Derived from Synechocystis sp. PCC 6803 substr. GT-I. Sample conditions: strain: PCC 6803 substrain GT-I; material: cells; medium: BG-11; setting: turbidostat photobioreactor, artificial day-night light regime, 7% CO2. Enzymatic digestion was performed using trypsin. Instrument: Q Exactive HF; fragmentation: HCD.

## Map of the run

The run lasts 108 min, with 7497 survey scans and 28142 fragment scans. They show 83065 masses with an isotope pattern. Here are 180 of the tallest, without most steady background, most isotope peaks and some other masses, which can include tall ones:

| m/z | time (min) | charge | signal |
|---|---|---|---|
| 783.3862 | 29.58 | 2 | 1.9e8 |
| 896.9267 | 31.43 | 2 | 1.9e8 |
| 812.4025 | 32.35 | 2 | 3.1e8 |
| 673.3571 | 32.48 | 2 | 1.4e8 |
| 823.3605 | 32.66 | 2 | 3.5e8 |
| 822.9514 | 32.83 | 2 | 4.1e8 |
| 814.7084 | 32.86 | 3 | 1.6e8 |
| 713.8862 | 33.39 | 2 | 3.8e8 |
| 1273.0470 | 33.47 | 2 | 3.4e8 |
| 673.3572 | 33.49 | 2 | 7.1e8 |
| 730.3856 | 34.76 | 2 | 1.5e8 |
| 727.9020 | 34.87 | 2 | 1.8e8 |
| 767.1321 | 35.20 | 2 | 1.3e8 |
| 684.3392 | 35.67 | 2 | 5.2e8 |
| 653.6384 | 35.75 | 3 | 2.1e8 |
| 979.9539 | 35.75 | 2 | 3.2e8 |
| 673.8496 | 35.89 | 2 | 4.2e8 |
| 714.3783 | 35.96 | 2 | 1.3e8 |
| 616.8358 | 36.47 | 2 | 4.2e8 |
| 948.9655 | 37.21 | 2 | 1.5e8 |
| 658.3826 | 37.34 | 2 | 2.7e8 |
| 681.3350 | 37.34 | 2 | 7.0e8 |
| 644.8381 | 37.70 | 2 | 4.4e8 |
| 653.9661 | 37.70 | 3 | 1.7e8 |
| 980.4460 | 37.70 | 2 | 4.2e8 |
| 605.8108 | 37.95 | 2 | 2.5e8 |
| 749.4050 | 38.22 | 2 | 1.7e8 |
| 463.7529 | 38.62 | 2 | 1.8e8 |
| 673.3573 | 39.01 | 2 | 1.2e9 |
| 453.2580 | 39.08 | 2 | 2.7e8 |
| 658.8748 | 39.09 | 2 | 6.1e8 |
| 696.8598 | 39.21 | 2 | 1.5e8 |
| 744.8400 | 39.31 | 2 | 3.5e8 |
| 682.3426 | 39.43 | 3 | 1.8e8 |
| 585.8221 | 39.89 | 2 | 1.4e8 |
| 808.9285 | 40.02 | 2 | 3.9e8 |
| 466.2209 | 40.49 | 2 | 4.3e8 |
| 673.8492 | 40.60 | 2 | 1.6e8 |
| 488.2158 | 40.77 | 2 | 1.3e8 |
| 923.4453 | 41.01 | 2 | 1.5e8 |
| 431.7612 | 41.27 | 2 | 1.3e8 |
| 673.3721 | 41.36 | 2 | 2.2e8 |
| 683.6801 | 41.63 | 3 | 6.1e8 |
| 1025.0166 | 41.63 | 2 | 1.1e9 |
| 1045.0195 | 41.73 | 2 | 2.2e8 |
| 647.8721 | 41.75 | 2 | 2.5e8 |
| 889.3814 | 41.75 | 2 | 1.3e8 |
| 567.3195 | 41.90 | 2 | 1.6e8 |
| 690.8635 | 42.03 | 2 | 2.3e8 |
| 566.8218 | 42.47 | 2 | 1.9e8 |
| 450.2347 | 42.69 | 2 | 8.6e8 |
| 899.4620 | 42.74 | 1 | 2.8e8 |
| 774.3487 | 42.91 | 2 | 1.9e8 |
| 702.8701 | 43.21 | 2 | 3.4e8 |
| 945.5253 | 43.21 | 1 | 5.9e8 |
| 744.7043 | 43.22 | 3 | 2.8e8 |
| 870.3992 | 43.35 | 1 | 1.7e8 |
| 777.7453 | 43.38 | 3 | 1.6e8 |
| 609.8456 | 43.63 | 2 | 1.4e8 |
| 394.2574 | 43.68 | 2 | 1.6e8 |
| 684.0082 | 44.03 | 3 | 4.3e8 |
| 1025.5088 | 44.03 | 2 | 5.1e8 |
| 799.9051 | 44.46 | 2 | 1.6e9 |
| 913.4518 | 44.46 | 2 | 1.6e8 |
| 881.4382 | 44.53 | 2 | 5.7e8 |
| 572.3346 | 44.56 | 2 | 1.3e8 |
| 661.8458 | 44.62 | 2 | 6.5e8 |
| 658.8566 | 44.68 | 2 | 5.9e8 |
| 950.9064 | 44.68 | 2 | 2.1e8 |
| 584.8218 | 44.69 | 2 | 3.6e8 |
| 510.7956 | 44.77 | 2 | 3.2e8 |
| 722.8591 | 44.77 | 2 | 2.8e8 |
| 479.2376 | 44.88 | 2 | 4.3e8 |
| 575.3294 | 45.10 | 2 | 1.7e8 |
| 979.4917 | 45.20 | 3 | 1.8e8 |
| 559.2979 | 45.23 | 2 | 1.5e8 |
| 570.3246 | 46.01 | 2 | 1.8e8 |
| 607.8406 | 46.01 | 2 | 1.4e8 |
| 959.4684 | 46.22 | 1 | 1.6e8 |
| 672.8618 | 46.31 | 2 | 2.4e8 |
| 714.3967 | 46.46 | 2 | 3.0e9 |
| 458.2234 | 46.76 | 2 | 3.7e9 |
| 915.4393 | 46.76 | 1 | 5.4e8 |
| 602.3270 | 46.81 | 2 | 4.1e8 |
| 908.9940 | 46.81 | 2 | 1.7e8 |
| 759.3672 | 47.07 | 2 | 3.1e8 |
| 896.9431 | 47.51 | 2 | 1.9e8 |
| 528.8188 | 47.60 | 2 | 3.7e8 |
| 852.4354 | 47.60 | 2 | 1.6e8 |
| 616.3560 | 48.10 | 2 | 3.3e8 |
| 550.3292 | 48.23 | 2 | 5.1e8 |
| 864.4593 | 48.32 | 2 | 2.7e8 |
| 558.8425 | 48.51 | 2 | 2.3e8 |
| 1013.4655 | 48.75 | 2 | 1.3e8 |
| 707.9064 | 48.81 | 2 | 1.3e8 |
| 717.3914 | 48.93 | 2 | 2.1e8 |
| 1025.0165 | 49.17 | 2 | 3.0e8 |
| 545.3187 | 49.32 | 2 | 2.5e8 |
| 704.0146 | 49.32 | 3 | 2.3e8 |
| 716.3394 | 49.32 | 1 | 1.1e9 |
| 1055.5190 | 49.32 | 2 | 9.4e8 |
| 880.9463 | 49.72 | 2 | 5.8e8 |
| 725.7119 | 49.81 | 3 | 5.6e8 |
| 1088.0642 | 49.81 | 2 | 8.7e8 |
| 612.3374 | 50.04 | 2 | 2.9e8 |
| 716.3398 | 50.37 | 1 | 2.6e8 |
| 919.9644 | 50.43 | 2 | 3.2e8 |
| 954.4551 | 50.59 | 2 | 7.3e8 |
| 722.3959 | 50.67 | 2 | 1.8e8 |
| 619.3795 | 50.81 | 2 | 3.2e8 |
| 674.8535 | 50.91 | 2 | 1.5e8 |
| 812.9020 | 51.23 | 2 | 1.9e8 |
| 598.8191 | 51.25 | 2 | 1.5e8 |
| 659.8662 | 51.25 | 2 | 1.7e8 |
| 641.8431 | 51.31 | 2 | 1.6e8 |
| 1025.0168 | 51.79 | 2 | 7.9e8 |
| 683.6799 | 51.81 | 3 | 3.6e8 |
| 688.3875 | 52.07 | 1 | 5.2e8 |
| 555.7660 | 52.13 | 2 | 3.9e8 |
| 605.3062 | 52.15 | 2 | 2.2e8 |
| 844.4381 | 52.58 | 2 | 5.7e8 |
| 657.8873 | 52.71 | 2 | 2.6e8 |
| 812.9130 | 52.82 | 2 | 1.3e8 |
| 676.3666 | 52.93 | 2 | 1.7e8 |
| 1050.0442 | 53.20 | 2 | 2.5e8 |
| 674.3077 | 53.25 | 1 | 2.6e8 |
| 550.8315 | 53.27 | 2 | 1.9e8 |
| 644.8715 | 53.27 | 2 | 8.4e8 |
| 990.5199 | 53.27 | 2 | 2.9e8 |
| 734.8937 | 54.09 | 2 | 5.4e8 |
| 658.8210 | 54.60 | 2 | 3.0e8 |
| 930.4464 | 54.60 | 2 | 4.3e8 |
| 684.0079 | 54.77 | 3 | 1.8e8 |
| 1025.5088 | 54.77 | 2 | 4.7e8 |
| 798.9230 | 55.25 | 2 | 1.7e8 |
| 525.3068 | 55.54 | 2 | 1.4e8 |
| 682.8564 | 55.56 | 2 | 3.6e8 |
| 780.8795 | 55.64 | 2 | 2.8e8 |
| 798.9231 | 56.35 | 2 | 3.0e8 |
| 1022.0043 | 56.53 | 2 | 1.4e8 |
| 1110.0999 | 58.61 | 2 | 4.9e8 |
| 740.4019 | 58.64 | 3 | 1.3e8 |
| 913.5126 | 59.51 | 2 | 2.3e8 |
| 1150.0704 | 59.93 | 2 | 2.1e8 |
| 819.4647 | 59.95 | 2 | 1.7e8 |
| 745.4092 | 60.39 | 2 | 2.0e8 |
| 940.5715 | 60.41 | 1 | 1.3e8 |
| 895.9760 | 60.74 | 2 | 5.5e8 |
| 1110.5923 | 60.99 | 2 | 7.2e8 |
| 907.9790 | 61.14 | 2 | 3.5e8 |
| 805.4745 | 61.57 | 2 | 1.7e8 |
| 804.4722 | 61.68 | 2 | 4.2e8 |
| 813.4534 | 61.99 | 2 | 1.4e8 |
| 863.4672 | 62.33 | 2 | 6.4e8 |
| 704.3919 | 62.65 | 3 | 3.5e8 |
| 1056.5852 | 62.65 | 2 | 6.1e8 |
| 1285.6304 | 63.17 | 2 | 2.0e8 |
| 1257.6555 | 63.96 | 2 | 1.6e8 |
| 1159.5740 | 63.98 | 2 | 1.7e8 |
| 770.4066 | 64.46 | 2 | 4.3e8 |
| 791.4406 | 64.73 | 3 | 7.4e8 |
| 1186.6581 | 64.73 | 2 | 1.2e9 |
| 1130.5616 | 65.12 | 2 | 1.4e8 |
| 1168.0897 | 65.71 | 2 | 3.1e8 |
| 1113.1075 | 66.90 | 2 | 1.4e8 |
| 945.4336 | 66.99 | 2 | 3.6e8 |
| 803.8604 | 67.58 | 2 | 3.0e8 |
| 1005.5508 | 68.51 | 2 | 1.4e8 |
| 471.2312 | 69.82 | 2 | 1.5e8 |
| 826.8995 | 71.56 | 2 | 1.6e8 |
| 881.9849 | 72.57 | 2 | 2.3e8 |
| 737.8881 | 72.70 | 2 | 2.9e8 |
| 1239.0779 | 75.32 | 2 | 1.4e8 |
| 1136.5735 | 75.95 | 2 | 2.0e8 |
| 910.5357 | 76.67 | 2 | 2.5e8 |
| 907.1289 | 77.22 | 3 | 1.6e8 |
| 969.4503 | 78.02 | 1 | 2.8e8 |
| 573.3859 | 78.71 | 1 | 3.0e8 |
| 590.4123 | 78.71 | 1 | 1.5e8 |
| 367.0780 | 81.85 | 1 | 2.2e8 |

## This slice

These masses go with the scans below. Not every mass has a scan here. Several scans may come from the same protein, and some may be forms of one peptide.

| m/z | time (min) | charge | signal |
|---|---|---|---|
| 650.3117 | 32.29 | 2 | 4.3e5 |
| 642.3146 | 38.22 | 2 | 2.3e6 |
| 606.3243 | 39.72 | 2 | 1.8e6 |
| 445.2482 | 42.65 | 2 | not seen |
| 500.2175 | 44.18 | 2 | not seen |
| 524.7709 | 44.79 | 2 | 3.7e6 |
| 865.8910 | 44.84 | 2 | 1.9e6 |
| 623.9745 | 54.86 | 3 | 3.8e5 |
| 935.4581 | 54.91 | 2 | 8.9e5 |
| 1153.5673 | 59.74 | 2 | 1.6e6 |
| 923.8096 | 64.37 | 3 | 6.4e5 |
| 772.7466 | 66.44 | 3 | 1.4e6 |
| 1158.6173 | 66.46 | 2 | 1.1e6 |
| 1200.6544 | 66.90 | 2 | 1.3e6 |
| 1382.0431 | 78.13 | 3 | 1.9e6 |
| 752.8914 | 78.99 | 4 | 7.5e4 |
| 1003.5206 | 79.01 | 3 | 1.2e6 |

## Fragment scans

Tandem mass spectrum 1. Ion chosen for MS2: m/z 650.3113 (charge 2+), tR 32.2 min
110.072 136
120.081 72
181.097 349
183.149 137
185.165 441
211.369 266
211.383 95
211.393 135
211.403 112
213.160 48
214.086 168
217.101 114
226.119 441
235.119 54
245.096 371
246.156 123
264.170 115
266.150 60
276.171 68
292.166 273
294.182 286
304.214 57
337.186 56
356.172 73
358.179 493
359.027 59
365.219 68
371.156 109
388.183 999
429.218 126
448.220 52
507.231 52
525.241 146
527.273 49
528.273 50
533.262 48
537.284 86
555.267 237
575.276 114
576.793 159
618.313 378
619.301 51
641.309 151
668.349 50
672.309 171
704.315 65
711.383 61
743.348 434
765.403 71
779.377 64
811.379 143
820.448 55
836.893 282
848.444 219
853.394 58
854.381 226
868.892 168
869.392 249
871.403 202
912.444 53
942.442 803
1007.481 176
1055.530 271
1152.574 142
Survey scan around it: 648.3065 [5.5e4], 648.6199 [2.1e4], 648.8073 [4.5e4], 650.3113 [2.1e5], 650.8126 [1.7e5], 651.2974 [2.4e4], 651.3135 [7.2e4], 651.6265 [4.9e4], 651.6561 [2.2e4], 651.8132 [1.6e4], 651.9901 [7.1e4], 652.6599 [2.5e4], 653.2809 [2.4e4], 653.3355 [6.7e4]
Hits: {"M[+15.9949]PIAQAFHPQGS": 0.99}
From: Glutamine-dependent NAD(+) synthetase (nadE, P74292)
Peak annotations: imm. H at 110.07, imm. F at 120.08, b2-CH4SO at 181.10, a2 at 217.10, int PQ at 226.12, int HP at 235.12, b2 at 245.10, b3-CH4SO at 294.18, int AFH at 356.17, b3 at 358.18, b4-CH4SO at 365.22, y4-NH3 at 371.16, y4 at 388.18, b4 at 429.22, y5-H2O at 507.23, y5 at 525.24, y10(2+) at 528.27, y11(2+) at 576.79, precursor-CH4SO(2+) at 618.31, precursor-H2O(2+) at 641.31, y6 at 672.31, b7-CH4SO at 711.38, y7 at 743.35, b8-CH4SO at 848.44, y8-H2O at 853.39, y8-NH3 at 854.38, y8 at 871.40, b8 at 912.44, y9 at 942.44, y10 at 1055.53, y11 at 1152.57

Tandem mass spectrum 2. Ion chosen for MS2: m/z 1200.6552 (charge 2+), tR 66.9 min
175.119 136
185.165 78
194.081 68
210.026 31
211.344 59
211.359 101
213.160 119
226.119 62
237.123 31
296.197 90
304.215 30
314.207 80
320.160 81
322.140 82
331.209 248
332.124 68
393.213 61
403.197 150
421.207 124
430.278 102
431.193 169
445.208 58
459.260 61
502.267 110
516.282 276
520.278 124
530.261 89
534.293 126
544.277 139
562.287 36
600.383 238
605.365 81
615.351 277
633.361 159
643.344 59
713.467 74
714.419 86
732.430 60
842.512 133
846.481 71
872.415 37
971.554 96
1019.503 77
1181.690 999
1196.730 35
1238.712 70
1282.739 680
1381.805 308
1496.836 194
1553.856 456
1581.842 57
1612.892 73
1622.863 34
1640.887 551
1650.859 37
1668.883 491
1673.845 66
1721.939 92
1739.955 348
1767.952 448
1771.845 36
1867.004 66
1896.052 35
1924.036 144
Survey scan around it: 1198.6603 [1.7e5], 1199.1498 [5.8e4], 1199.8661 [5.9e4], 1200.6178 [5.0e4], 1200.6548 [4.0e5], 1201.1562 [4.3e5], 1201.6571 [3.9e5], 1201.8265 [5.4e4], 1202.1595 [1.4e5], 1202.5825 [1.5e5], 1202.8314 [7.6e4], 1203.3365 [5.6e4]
Hits: no reliable match

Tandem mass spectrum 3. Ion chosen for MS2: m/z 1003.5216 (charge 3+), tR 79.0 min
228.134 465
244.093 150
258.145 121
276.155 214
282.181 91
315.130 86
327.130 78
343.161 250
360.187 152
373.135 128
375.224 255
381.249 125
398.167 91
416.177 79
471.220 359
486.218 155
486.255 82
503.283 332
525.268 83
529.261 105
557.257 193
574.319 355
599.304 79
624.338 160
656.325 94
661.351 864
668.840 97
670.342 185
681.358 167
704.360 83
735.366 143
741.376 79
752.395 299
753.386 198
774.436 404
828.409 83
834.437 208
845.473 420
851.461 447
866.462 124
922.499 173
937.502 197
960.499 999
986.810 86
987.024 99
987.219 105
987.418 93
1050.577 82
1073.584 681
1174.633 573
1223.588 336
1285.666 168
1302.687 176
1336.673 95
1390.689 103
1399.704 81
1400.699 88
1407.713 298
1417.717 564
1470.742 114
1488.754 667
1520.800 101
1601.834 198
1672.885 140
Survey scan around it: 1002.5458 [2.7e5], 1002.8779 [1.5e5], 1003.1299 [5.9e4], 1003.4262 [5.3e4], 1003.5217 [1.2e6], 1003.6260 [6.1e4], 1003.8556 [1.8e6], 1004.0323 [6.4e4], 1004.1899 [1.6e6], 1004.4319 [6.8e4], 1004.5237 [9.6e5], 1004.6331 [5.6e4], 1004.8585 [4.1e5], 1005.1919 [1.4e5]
Hits: {"NLDQPLAVAGDELAIADQTIDALSAQVEK": 0.99}
From: Putative methyl-accepting chemotaxis protein sll0041 (sll0041, Q55445)
Peak annotations: b2 at 228.13, int DQ at 244.09, y2-H2O at 258.15, y2 at 276.16, int PLA at 282.18, int ADQ at 315.13, b3 at 343.16, int AGDE at 373.14, y3 at 375.22, int PLAV at 381.25, int ADQT at 416.18, b4 at 471.22, y4-NH3 at 486.26, y4 at 503.28, y5 at 574.32, y6 at 661.35, b6 at 681.36, b7-NH3 at 735.37, b7 at 752.40, y7 at 774.44, b8-NH3 at 834.44, y8 at 845.47, b8 at 851.46, b9 at 922.50, y9 at 960.50, y10 at 1073.58, y11 at 1174.63, b12 at 1223.59, y12-NH3 at 1285.67, y12 at 1302.69, b13 at 1336.67, b14-NH3 at 1390.69, y13-H2O at 1399.70, y13-NH3 at 1400.70, b14 at 1407.71, y13 at 1417.72, y14-H2O at 1470.74, y14 at 1488.75, b15 at 1520.80, y15 at 1601.83, y16 at 1672.89

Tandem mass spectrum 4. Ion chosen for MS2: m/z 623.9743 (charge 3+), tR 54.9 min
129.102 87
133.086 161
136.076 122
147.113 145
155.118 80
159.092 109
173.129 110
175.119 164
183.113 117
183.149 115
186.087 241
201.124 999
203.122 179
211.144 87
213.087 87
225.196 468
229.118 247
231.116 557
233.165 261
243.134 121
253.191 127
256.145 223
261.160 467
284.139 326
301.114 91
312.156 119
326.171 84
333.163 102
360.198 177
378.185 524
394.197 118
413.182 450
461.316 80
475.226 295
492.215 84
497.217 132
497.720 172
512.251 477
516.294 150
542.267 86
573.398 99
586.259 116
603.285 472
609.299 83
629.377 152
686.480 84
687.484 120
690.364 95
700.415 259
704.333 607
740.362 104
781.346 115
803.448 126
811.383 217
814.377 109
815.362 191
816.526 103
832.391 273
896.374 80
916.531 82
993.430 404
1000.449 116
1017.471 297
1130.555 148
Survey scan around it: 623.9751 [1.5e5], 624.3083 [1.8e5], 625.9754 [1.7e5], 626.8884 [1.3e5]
Hits: {"DLPWEVIGQQTQDNAR": 0.99}
From: Slr1438 protein (slr1438, P73504)
Peak annotations: imm. W at 159.09, y1 at 175.12, a2 at 201.12, b2 at 229.12, int DNA at 301.11, b3 at 326.17, y3 at 360.20, int PWE at 413.18, y4 at 475.23, b4 at 512.25, y5-NH3 at 586.26, y5 at 603.29, y6 at 704.33, b6 at 740.36, y7-H2O at 814.38, y7-NH3 at 815.36, y7 at 832.39, y9-NH3 at 1000.45, y9 at 1017.47, y10 at 1130.56

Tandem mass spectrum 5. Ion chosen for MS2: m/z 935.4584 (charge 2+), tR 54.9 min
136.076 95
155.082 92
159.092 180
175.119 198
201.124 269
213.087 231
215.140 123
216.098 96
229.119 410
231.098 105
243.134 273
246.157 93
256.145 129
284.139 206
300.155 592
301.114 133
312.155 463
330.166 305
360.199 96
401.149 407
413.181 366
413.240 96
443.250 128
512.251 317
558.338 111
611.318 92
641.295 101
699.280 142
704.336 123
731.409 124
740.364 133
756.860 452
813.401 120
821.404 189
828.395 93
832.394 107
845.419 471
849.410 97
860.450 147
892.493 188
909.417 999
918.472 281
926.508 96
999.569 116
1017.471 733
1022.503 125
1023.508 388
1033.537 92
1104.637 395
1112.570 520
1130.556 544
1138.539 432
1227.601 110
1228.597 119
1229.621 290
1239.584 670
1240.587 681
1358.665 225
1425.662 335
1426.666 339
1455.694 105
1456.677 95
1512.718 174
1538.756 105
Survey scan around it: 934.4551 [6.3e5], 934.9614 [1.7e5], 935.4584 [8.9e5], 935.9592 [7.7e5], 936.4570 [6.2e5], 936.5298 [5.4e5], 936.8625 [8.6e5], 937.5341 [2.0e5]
The same neutral mass as scan 4, in a different charge state and at about the same time. Recurring here: scan 4's b4, b6, y1, y3, y6, y7, y9 and y10.
Hits: {"DLPWEVIGQQTQDNAR": 0.99}
From: Slr1438 protein (slr1438, P73504)
Peak annotations: imm. W at 159.09, y1 at 175.12, a2 at 201.12, b2 at 229.12, y2 at 246.16, int DNA at 301.11, y3 at 360.20, int PWE at 413.18, b4 at 512.25, b5 at 641.30, y6 at 704.34, b6 at 740.36, y14(2+) at 821.40, y7 at 832.39, y9 at 1017.47, y10 at 1130.56, y11 at 1229.62, y12 at 1358.67

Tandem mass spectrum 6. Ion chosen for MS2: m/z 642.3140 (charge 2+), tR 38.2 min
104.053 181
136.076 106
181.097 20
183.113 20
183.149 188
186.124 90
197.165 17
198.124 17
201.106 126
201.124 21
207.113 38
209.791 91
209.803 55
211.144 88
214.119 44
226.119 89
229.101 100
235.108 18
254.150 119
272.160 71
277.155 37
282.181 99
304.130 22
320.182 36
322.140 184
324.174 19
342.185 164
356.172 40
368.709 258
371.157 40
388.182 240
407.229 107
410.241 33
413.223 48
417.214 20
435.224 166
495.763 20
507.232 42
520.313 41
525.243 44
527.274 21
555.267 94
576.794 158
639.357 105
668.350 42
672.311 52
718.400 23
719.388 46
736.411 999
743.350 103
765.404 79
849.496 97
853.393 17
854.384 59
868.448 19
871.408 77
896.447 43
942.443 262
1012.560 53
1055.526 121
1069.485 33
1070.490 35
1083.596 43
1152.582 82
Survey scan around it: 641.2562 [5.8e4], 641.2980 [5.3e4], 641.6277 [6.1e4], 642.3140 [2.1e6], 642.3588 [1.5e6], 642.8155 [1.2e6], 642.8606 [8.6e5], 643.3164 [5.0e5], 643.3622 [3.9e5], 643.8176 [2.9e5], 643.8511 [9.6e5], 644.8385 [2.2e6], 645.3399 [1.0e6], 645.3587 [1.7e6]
Relative to scan 1, this peptide measures about 15.99 Da lighter. Recurring here: that scan's y5, y6, y7, y8, y9, y10, y11 and y11(2+). Shifted by that mass: that scan's b2 to 229.10, b3 to 342.19, b4 to 413.22, b8 to 896.45.
Hits: {"MPIAQAFHPQGS": 0.99}
From: Glutamine-dependent NAD(+) synthetase (nadE, P74292)
Peak annotations: imm. M at 104.05, a2 at 201.11, b2 at 229.10, int PIA at 282.18, b3-H2O at 324.17, b3 at 342.19, int AFH at 356.17, y4-NH3 at 371.16, y4 at 388.18, int PIAQ at 410.24, b4 at 413.22, y5-H2O at 507.23, y5 at 525.24, y11(2+) at 576.79, y6 at 672.31, y7 at 743.35, y8-H2O at 853.39, y8-NH3 at 854.38, a8 at 868.45, y8 at 871.41, b8 at 896.45, y9 at 942.44, y10 at 1055.53, y11 at 1152.58
Probable co-eluting peptide: ISAYLPPGGPGVR (2+, m/z 642.36): b2 at 201.12, b3 at 272.16, b4 at 435.22, y7 at 639.36, y8 at 736.41, y9 at 849.50, y10 at 1012.56, y11 at 1083.60

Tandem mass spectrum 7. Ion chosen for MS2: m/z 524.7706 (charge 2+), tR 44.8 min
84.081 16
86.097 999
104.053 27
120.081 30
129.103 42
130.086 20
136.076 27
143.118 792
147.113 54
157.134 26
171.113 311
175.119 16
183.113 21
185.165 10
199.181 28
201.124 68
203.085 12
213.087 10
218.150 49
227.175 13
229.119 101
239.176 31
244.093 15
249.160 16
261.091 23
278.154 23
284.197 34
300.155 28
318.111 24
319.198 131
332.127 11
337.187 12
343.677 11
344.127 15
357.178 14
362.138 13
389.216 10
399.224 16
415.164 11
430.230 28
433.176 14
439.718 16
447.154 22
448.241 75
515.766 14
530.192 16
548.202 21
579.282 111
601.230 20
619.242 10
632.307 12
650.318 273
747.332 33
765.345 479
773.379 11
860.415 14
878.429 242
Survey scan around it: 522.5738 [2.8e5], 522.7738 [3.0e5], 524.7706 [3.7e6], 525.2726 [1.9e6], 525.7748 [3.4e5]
Hits: {"GLLDAMETAK": 0.99}
From: Sll0048 protein (sll0048, Q55437)
Peak annotations: imm. K-NH3 at 84.08, imm. L/I at 86.10, imm. M at 104.05, y1-H2O at 129.10, y1-NH3 at 130.09, a2 at 143.12, y1 at 147.11, b2 at 171.11, int LL-CO at 199.18, y2-NH3 at 201.12, int AM at 203.09, y2 at 218.15, int LL at 227.18, int LD at 229.12, int ME at 261.09, b3 at 284.20, int LDA at 300.16, int DAM at 318.11, y3 at 319.20, int AME at 332.13, int MET-H2O at 344.13, int MET at 362.14, b4 at 399.22, y4-H2O at 430.23, int AMET at 433.18, y8(2+) at 439.72, int DAME at 447.15, y4 at 448.24, precursor-H2O(2+) at 515.77, y5 at 579.28, y6-H2O at 632.31, y6 at 650.32, y7-H2O at 747.33, y7 at 765.35, y8-H2O at 860.42, y8 at 878.43

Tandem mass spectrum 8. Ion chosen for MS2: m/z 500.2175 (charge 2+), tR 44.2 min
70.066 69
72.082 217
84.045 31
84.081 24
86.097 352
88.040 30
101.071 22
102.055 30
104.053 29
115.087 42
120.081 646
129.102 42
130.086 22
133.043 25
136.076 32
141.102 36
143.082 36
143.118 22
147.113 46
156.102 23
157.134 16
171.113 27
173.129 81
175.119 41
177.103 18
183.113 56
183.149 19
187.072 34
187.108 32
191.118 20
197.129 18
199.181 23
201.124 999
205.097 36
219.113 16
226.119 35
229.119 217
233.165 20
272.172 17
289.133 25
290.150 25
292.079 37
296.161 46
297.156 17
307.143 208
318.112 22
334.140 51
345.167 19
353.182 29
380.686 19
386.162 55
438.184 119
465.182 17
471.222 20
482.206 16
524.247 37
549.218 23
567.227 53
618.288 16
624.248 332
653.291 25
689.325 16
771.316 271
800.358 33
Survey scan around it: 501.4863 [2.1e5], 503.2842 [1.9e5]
Hits: {"DLFGEMC[+57.0215]K": 0.99}
From: CRISPR-associated protein Csc3 (slr7011, Q6ZEI7)
Peak annotations: imm. E-H2O at 84.05, imm. K-NH3 at 84.08, imm. L/I at 86.10, a1 at 88.04, imm. E at 102.06, imm. M at 104.05, imm. F at 120.08, y1-H2O at 129.10, y1-NH3 at 130.09, imm. C(cam) at 133.04, y1 at 147.11, int FG-CO at 177.10, int GE at 187.07, a2 at 201.12, int FG at 205.10, b2 at 229.12, y2-H2O at 289.13, int MC[+57.0215] at 292.08, y2 at 307.14, int GEM at 318.11, int FGE at 334.14, y6(2+) at 386.16, y3 at 438.18, int FGEM at 465.18, y4-H2O at 549.22, y4 at 567.23, y5 at 624.25, y6 at 771.32

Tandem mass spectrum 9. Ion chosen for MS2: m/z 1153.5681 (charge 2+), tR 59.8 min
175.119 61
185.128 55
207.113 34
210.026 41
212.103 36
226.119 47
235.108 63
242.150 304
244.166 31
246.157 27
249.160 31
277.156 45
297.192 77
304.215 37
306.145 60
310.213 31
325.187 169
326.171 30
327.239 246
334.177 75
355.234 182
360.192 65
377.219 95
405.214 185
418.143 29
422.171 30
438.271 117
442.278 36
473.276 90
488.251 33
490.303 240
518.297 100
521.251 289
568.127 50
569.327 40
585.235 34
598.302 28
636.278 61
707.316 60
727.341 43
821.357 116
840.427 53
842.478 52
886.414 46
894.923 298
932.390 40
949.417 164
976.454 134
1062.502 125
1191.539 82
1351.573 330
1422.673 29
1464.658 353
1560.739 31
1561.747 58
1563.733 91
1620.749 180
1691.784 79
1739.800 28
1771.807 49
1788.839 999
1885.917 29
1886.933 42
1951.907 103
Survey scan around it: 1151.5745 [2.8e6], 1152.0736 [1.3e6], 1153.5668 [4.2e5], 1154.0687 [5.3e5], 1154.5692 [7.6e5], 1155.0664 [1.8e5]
Hits: {"LAGLYPAGVIC[+57.0215]EIQNADGSMAR": 0.99}
From: Riboflavin biosynthesis protein RibBA (ribBA, P74104)
Peak annotations: y1 at 175.12, b2 at 185.13, int PAG at 226.12, b3 at 242.15, y2 at 246.16, int LY-CO at 249.16, int LY at 277.16, int PAGV at 325.19, a4 at 327.24, int GLY at 334.18, b4 at 355.23, int AGLY at 405.21, int PAGVI at 438.27, a5 at 490.30, b5 at 518.30, y5 at 521.25, int PAGVIC[+57.0215] at 598.30, y6 at 636.28, y7 at 707.32, y8 at 821.36, b9 at 842.48, y17-NH3(2+) at 886.41, y17(2+) at 894.92, y9-NH3 at 932.39, y9 at 949.42, y18(2+) at 976.45, y10 at 1062.50, y11 at 1191.54, y12 at 1351.57, y13 at 1464.66, y14 at 1563.73, y15 at 1620.75, y16 at 1691.78, y17-NH3 at 1771.81, y17 at 1788.84, y18 at 1951.91

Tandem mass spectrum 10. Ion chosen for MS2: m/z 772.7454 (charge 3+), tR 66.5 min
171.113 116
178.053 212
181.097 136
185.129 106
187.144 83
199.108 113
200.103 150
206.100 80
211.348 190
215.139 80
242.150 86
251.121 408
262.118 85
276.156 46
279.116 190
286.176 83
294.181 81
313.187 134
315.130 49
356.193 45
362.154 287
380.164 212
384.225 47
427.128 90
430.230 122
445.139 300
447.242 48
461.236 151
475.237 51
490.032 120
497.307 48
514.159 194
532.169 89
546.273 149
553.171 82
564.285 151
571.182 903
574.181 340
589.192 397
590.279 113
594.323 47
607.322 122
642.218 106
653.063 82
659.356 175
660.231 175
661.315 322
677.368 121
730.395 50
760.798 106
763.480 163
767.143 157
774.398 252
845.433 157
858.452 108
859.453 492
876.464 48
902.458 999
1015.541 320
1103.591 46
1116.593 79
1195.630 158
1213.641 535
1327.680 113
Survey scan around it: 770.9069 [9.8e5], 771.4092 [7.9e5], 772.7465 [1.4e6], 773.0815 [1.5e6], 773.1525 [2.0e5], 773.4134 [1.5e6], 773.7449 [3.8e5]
Hits: {"MFTIALAQLNPTIGAIAENAEK": 0.99}
From: Glutamine-dependent NAD(+) synthetase (nadE, P74292)
Peak annotations: int IG at 171.11, int PT-H2O at 181.10, int IA at 185.13, int TI-CO at 187.14, int PT at 199.11, int AQ at 200.10, int TI at 215.14, int QL at 242.15, a2 at 251.12, y2 at 276.16, b2 at 279.12, int TIA at 286.18, int LAQ at 313.19, int AEN at 315.13, int QLN at 356.19, b3-H2O at 362.15, b3 at 380.16, int ALAQ at 384.23, y4 at 461.24, b4-H2O at 475.24, b5-H2O at 546.27, b5 at 564.29, y5 at 590.28, y12(2+) at 607.32, b6-H2O at 659.36, y6 at 661.32, b6 at 677.37, b7-H2O at 730.40, y7 at 774.40, y8 at 845.43, b8-H2O at 858.45, b8 at 876.46, y9 at 902.46, y10 at 1015.54, b10 at 1103.59, y11 at 1116.59, y12-H2O at 1195.63, y12 at 1213.64, y13 at 1327.68

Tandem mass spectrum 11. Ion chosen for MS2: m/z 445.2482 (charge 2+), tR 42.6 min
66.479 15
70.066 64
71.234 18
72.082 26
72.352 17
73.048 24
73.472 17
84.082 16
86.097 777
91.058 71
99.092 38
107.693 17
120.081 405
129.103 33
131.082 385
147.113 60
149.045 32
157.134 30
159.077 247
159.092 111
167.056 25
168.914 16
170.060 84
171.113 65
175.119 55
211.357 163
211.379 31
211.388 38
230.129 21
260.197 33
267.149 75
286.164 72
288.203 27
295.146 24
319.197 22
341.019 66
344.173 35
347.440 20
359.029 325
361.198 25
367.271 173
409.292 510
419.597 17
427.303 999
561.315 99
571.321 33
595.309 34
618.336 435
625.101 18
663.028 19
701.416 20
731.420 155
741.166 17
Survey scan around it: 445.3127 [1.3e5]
Hits: {"SALGSLWR": 0.99}
From: Slr0380 protein (slr0380, Q55594)
Peak annotations: imm. L/I at 86.10, a2 at 131.08, b2 at 159.08, imm. W at 159.09, y1 at 175.12, y2-NH3 at 344.17, y2 at 361.20, y4 at 561.32, y5 at 618.34, y6 at 731.42

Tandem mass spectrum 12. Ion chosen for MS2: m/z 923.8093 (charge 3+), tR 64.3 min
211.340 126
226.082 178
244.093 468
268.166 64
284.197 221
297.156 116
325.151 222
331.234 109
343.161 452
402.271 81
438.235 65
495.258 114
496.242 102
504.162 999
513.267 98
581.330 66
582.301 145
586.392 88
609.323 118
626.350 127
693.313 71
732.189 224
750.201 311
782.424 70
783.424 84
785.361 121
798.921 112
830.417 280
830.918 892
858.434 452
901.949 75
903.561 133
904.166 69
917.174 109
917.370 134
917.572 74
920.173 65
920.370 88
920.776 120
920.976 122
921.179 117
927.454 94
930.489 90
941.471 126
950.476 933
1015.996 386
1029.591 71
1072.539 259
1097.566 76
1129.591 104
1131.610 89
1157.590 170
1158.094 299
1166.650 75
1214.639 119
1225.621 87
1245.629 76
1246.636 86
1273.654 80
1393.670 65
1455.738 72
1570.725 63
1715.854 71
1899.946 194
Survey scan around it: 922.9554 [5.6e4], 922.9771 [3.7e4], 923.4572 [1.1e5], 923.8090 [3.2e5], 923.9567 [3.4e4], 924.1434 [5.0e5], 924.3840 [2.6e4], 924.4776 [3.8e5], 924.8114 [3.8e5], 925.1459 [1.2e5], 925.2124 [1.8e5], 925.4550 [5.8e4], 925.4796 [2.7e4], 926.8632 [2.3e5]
Hits: {"ENVLGILMPSPYSSDHSIQDALALAK": 0.99}
From: Glutamine-dependent NAD(+) synthetase (nadE, P74292)
Peak annotations: b2-H2O at 226.08, b2 at 244.09, int LGI at 284.20, b3-H2O at 325.15, y3 at 331.23, b3 at 343.16, y4 at 402.27, b4-H2O at 438.24, b5-H2O at 495.26, b5-NH3 at 496.24, b5 at 513.27, y6 at 586.39, b6-NH3 at 609.32, b6 at 626.35, y16(2+) at 858.43, y17(2+) at 901.95, y18-H2O(2+) at 941.47, y18(2+) at 950.48, y19(2+) at 1016.00, y10 at 1029.59, y20(2+) at 1072.54, y22(2+) at 1157.59, y22(2+) isotope at 1158.09, y11 at 1166.65, y14 at 1455.74, y16 at 1715.85, y18 at 1899.95

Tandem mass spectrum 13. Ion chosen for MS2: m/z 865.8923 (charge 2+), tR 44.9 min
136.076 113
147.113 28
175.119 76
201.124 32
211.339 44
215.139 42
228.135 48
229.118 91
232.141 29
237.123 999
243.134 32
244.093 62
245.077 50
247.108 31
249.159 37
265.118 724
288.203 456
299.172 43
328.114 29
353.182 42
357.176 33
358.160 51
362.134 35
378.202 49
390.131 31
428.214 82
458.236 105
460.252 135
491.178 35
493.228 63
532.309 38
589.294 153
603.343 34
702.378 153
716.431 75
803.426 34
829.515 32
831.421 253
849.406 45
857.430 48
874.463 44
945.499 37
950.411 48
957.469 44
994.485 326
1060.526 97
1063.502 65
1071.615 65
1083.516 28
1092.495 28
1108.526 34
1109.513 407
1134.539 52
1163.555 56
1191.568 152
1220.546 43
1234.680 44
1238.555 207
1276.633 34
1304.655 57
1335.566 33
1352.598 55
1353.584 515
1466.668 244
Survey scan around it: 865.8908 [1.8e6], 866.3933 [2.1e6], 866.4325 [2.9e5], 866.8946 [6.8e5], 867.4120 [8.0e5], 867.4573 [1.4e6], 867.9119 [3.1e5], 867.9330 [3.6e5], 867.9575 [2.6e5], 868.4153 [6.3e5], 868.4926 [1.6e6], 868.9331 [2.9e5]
Hits: {"TYIDEN[+0.9840]YEIEGDLR": 0.99}
From: Small ribosomal subunit protein uS13 (rpsM, P73299)
Peak annotations: imm. Y at 136.08, y1 at 175.12, int ID-CO at 201.12, int EI-CO at 215.14, int ID at 229.12, a2 at 237.12, int EI at 243.13, int DE at 245.08, b2-H2O at 247.11, b2 at 265.12, y2 at 288.20, int IDE at 358.16, b3 at 378.20, y4 at 460.25, b4 at 493.23, y5 at 589.29, y6 at 702.38, y7 at 831.42, y8 at 994.49, y9-NH3 at 1092.50, y9 at 1109.51, y10-H2O at 1220.55, y10 at 1238.56, y11-H2O at 1335.57, y11 at 1353.58, y12 at 1466.67

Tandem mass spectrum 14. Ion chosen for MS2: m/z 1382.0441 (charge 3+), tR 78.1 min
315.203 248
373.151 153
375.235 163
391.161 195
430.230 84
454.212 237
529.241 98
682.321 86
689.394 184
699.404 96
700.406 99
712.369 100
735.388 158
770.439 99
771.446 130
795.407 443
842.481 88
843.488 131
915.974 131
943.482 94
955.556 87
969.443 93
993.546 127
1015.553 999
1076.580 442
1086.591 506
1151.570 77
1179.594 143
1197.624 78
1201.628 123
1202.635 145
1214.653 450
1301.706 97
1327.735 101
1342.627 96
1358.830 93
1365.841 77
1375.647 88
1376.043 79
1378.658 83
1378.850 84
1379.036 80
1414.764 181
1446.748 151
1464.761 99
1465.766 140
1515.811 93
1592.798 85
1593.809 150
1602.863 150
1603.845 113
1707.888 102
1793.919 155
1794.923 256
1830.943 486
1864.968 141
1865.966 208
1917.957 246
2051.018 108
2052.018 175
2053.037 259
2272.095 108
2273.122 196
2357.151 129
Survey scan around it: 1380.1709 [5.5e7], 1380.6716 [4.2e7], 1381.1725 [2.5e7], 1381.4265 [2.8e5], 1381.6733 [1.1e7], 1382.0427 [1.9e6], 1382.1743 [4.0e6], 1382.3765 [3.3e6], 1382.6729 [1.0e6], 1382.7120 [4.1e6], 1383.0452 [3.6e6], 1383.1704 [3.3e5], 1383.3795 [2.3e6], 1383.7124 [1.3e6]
Hits: {"VELPPMQPLAPLMAIADPDNLSPMSTSIQAPTQSGGLSLR": 0.90}
From: Putative methyl-accepting chemotaxis protein sll0041 (sll0041, Q55445)
Peak annotations: y3 at 375.24, int TSIQ at 430.23, int PPMQ at 454.21, y7 at 689.39, b7 at 795.41, y18(2+) at 915.97, y10 at 1015.55, b10 at 1076.58, y11 at 1086.59, y12-NH3 at 1197.62, y12 at 1214.65, y13 at 1327.74, precursor-H2O(3+) at 1376.04, y14 at 1414.76, y15 at 1515.81, y18 at 1830.94, y19 at 1917.96

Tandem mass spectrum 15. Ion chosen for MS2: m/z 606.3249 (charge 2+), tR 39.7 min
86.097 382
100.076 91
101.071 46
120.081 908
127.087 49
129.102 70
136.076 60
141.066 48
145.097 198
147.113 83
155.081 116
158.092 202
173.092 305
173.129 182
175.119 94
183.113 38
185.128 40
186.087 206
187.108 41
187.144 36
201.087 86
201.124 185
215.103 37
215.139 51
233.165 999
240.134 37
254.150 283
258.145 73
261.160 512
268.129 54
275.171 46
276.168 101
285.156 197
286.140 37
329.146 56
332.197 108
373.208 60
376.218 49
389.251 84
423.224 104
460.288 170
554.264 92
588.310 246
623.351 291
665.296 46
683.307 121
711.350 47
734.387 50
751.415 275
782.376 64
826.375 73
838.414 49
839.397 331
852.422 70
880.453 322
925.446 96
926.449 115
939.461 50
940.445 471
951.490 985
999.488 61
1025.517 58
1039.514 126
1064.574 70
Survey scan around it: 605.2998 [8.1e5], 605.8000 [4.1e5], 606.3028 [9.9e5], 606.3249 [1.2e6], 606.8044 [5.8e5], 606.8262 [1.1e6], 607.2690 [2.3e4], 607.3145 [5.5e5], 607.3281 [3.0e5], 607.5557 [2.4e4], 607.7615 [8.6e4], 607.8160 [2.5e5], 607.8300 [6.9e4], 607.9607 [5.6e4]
Hits: {"FLAEQYAITR": 0.99}
From: Slr0380 protein (slr0380, Q55594)
Peak annotations: imm. L/I at 86.10, imm. Q at 101.07, imm. F at 120.08, imm. Y at 136.08, y1-NH3 at 158.09, int AE-CO at 173.09, y1 at 175.12, int LA at 185.13, int IT-CO at 187.14, int AE at 201.09, int IT at 215.14, a2 at 233.17, b2 at 261.16, y2 at 276.17, int AEQ at 329.15, b3 at 332.20, y3 at 389.25, y4 at 460.29, y5 at 623.35, y6-NH3 at 734.39, y6 at 751.42, y7 at 880.45, y8 at 951.49, y9 at 1064.57
Probable co-eluting peptide: NAVVDMGFTAGK (2+, m/z 605.30): y1 at 147.11, b2 at 186.09, y3 at 275.17, b3 at 285.16, y4 at 376.22, y7 at 711.35, y8 at 826.38, y9 at 925.45

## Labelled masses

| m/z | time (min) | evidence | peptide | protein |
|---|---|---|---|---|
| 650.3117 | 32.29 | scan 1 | M[+15.9949]PIAQAFHPQGS | nadE |
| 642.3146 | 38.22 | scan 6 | MPIAQAFHPQGS | nadE |
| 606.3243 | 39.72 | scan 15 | FLAEQYAITR | Slr0380 protein (Q55594) |
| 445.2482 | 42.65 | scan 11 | SALGSLWR | Slr0380 protein (Q55594) |
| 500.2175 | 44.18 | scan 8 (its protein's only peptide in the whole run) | DLFGEMC[+57.0215]K | CRISPR-associated protein Csc3 (Q6ZEI7) (rests on one peptide) |
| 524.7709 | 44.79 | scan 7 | GLLDAMETAK | Sll0048 protein (Q55437) |
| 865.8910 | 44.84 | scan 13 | TYIDEN[+0.9840]YEIEGDLR | rpsM |
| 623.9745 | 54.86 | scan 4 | DLPWEVIGQQTQDNAR | Slr1438 protein (P73504) |
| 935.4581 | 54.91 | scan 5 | DLPWEVIGQQTQDNAR | Slr1438 protein (P73504) |
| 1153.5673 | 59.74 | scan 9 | LAGLYPAGVIC[+57.0215]EIQNADGSMAR | ribBA |
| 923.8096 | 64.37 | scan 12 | ENVLGILMPSPYSSDHSIQDALALAK | nadE |
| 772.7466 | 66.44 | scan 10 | MFTIALAQLNPTIGAIAENAEK | nadE |
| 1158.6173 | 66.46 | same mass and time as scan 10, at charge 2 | MFTIALAQLNPTIGAIAENAEK | nadE |
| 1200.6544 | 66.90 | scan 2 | no label | - |
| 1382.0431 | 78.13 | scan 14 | VELPPMQPLAPLMAIADPDNLSPMSTSIQAPTQSGGLSLR | sll0041 |
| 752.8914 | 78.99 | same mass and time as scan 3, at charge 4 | NLDQPLAVAGDELAIADQTIDALSAQVEK | sll0041 |
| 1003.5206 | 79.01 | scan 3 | NLDQPLAVAGDELAIADQTIDALSAQVEK | sll0041 |

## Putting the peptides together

- Scans 1, 6, 10 and 12: 3 peptides of Glutamine-dependent NAD(+) synthetase (nadE, P74292). These scans cover residues 1-22, 325-350 and 547-558 of its 558 residues.
- Scans 3 and 14: 2 peptides of Putative methyl-accepting chemotaxis protein sll0041 (sll0041, Q55445). These scans cover residues 158-197 and 286-314 of its 1000 residues.
- Scans 11 and 15: 2 peptides of Slr0380 protein (slr0380, Q55594). These scans cover residues 213-222 and 369-376 of its 459 residues.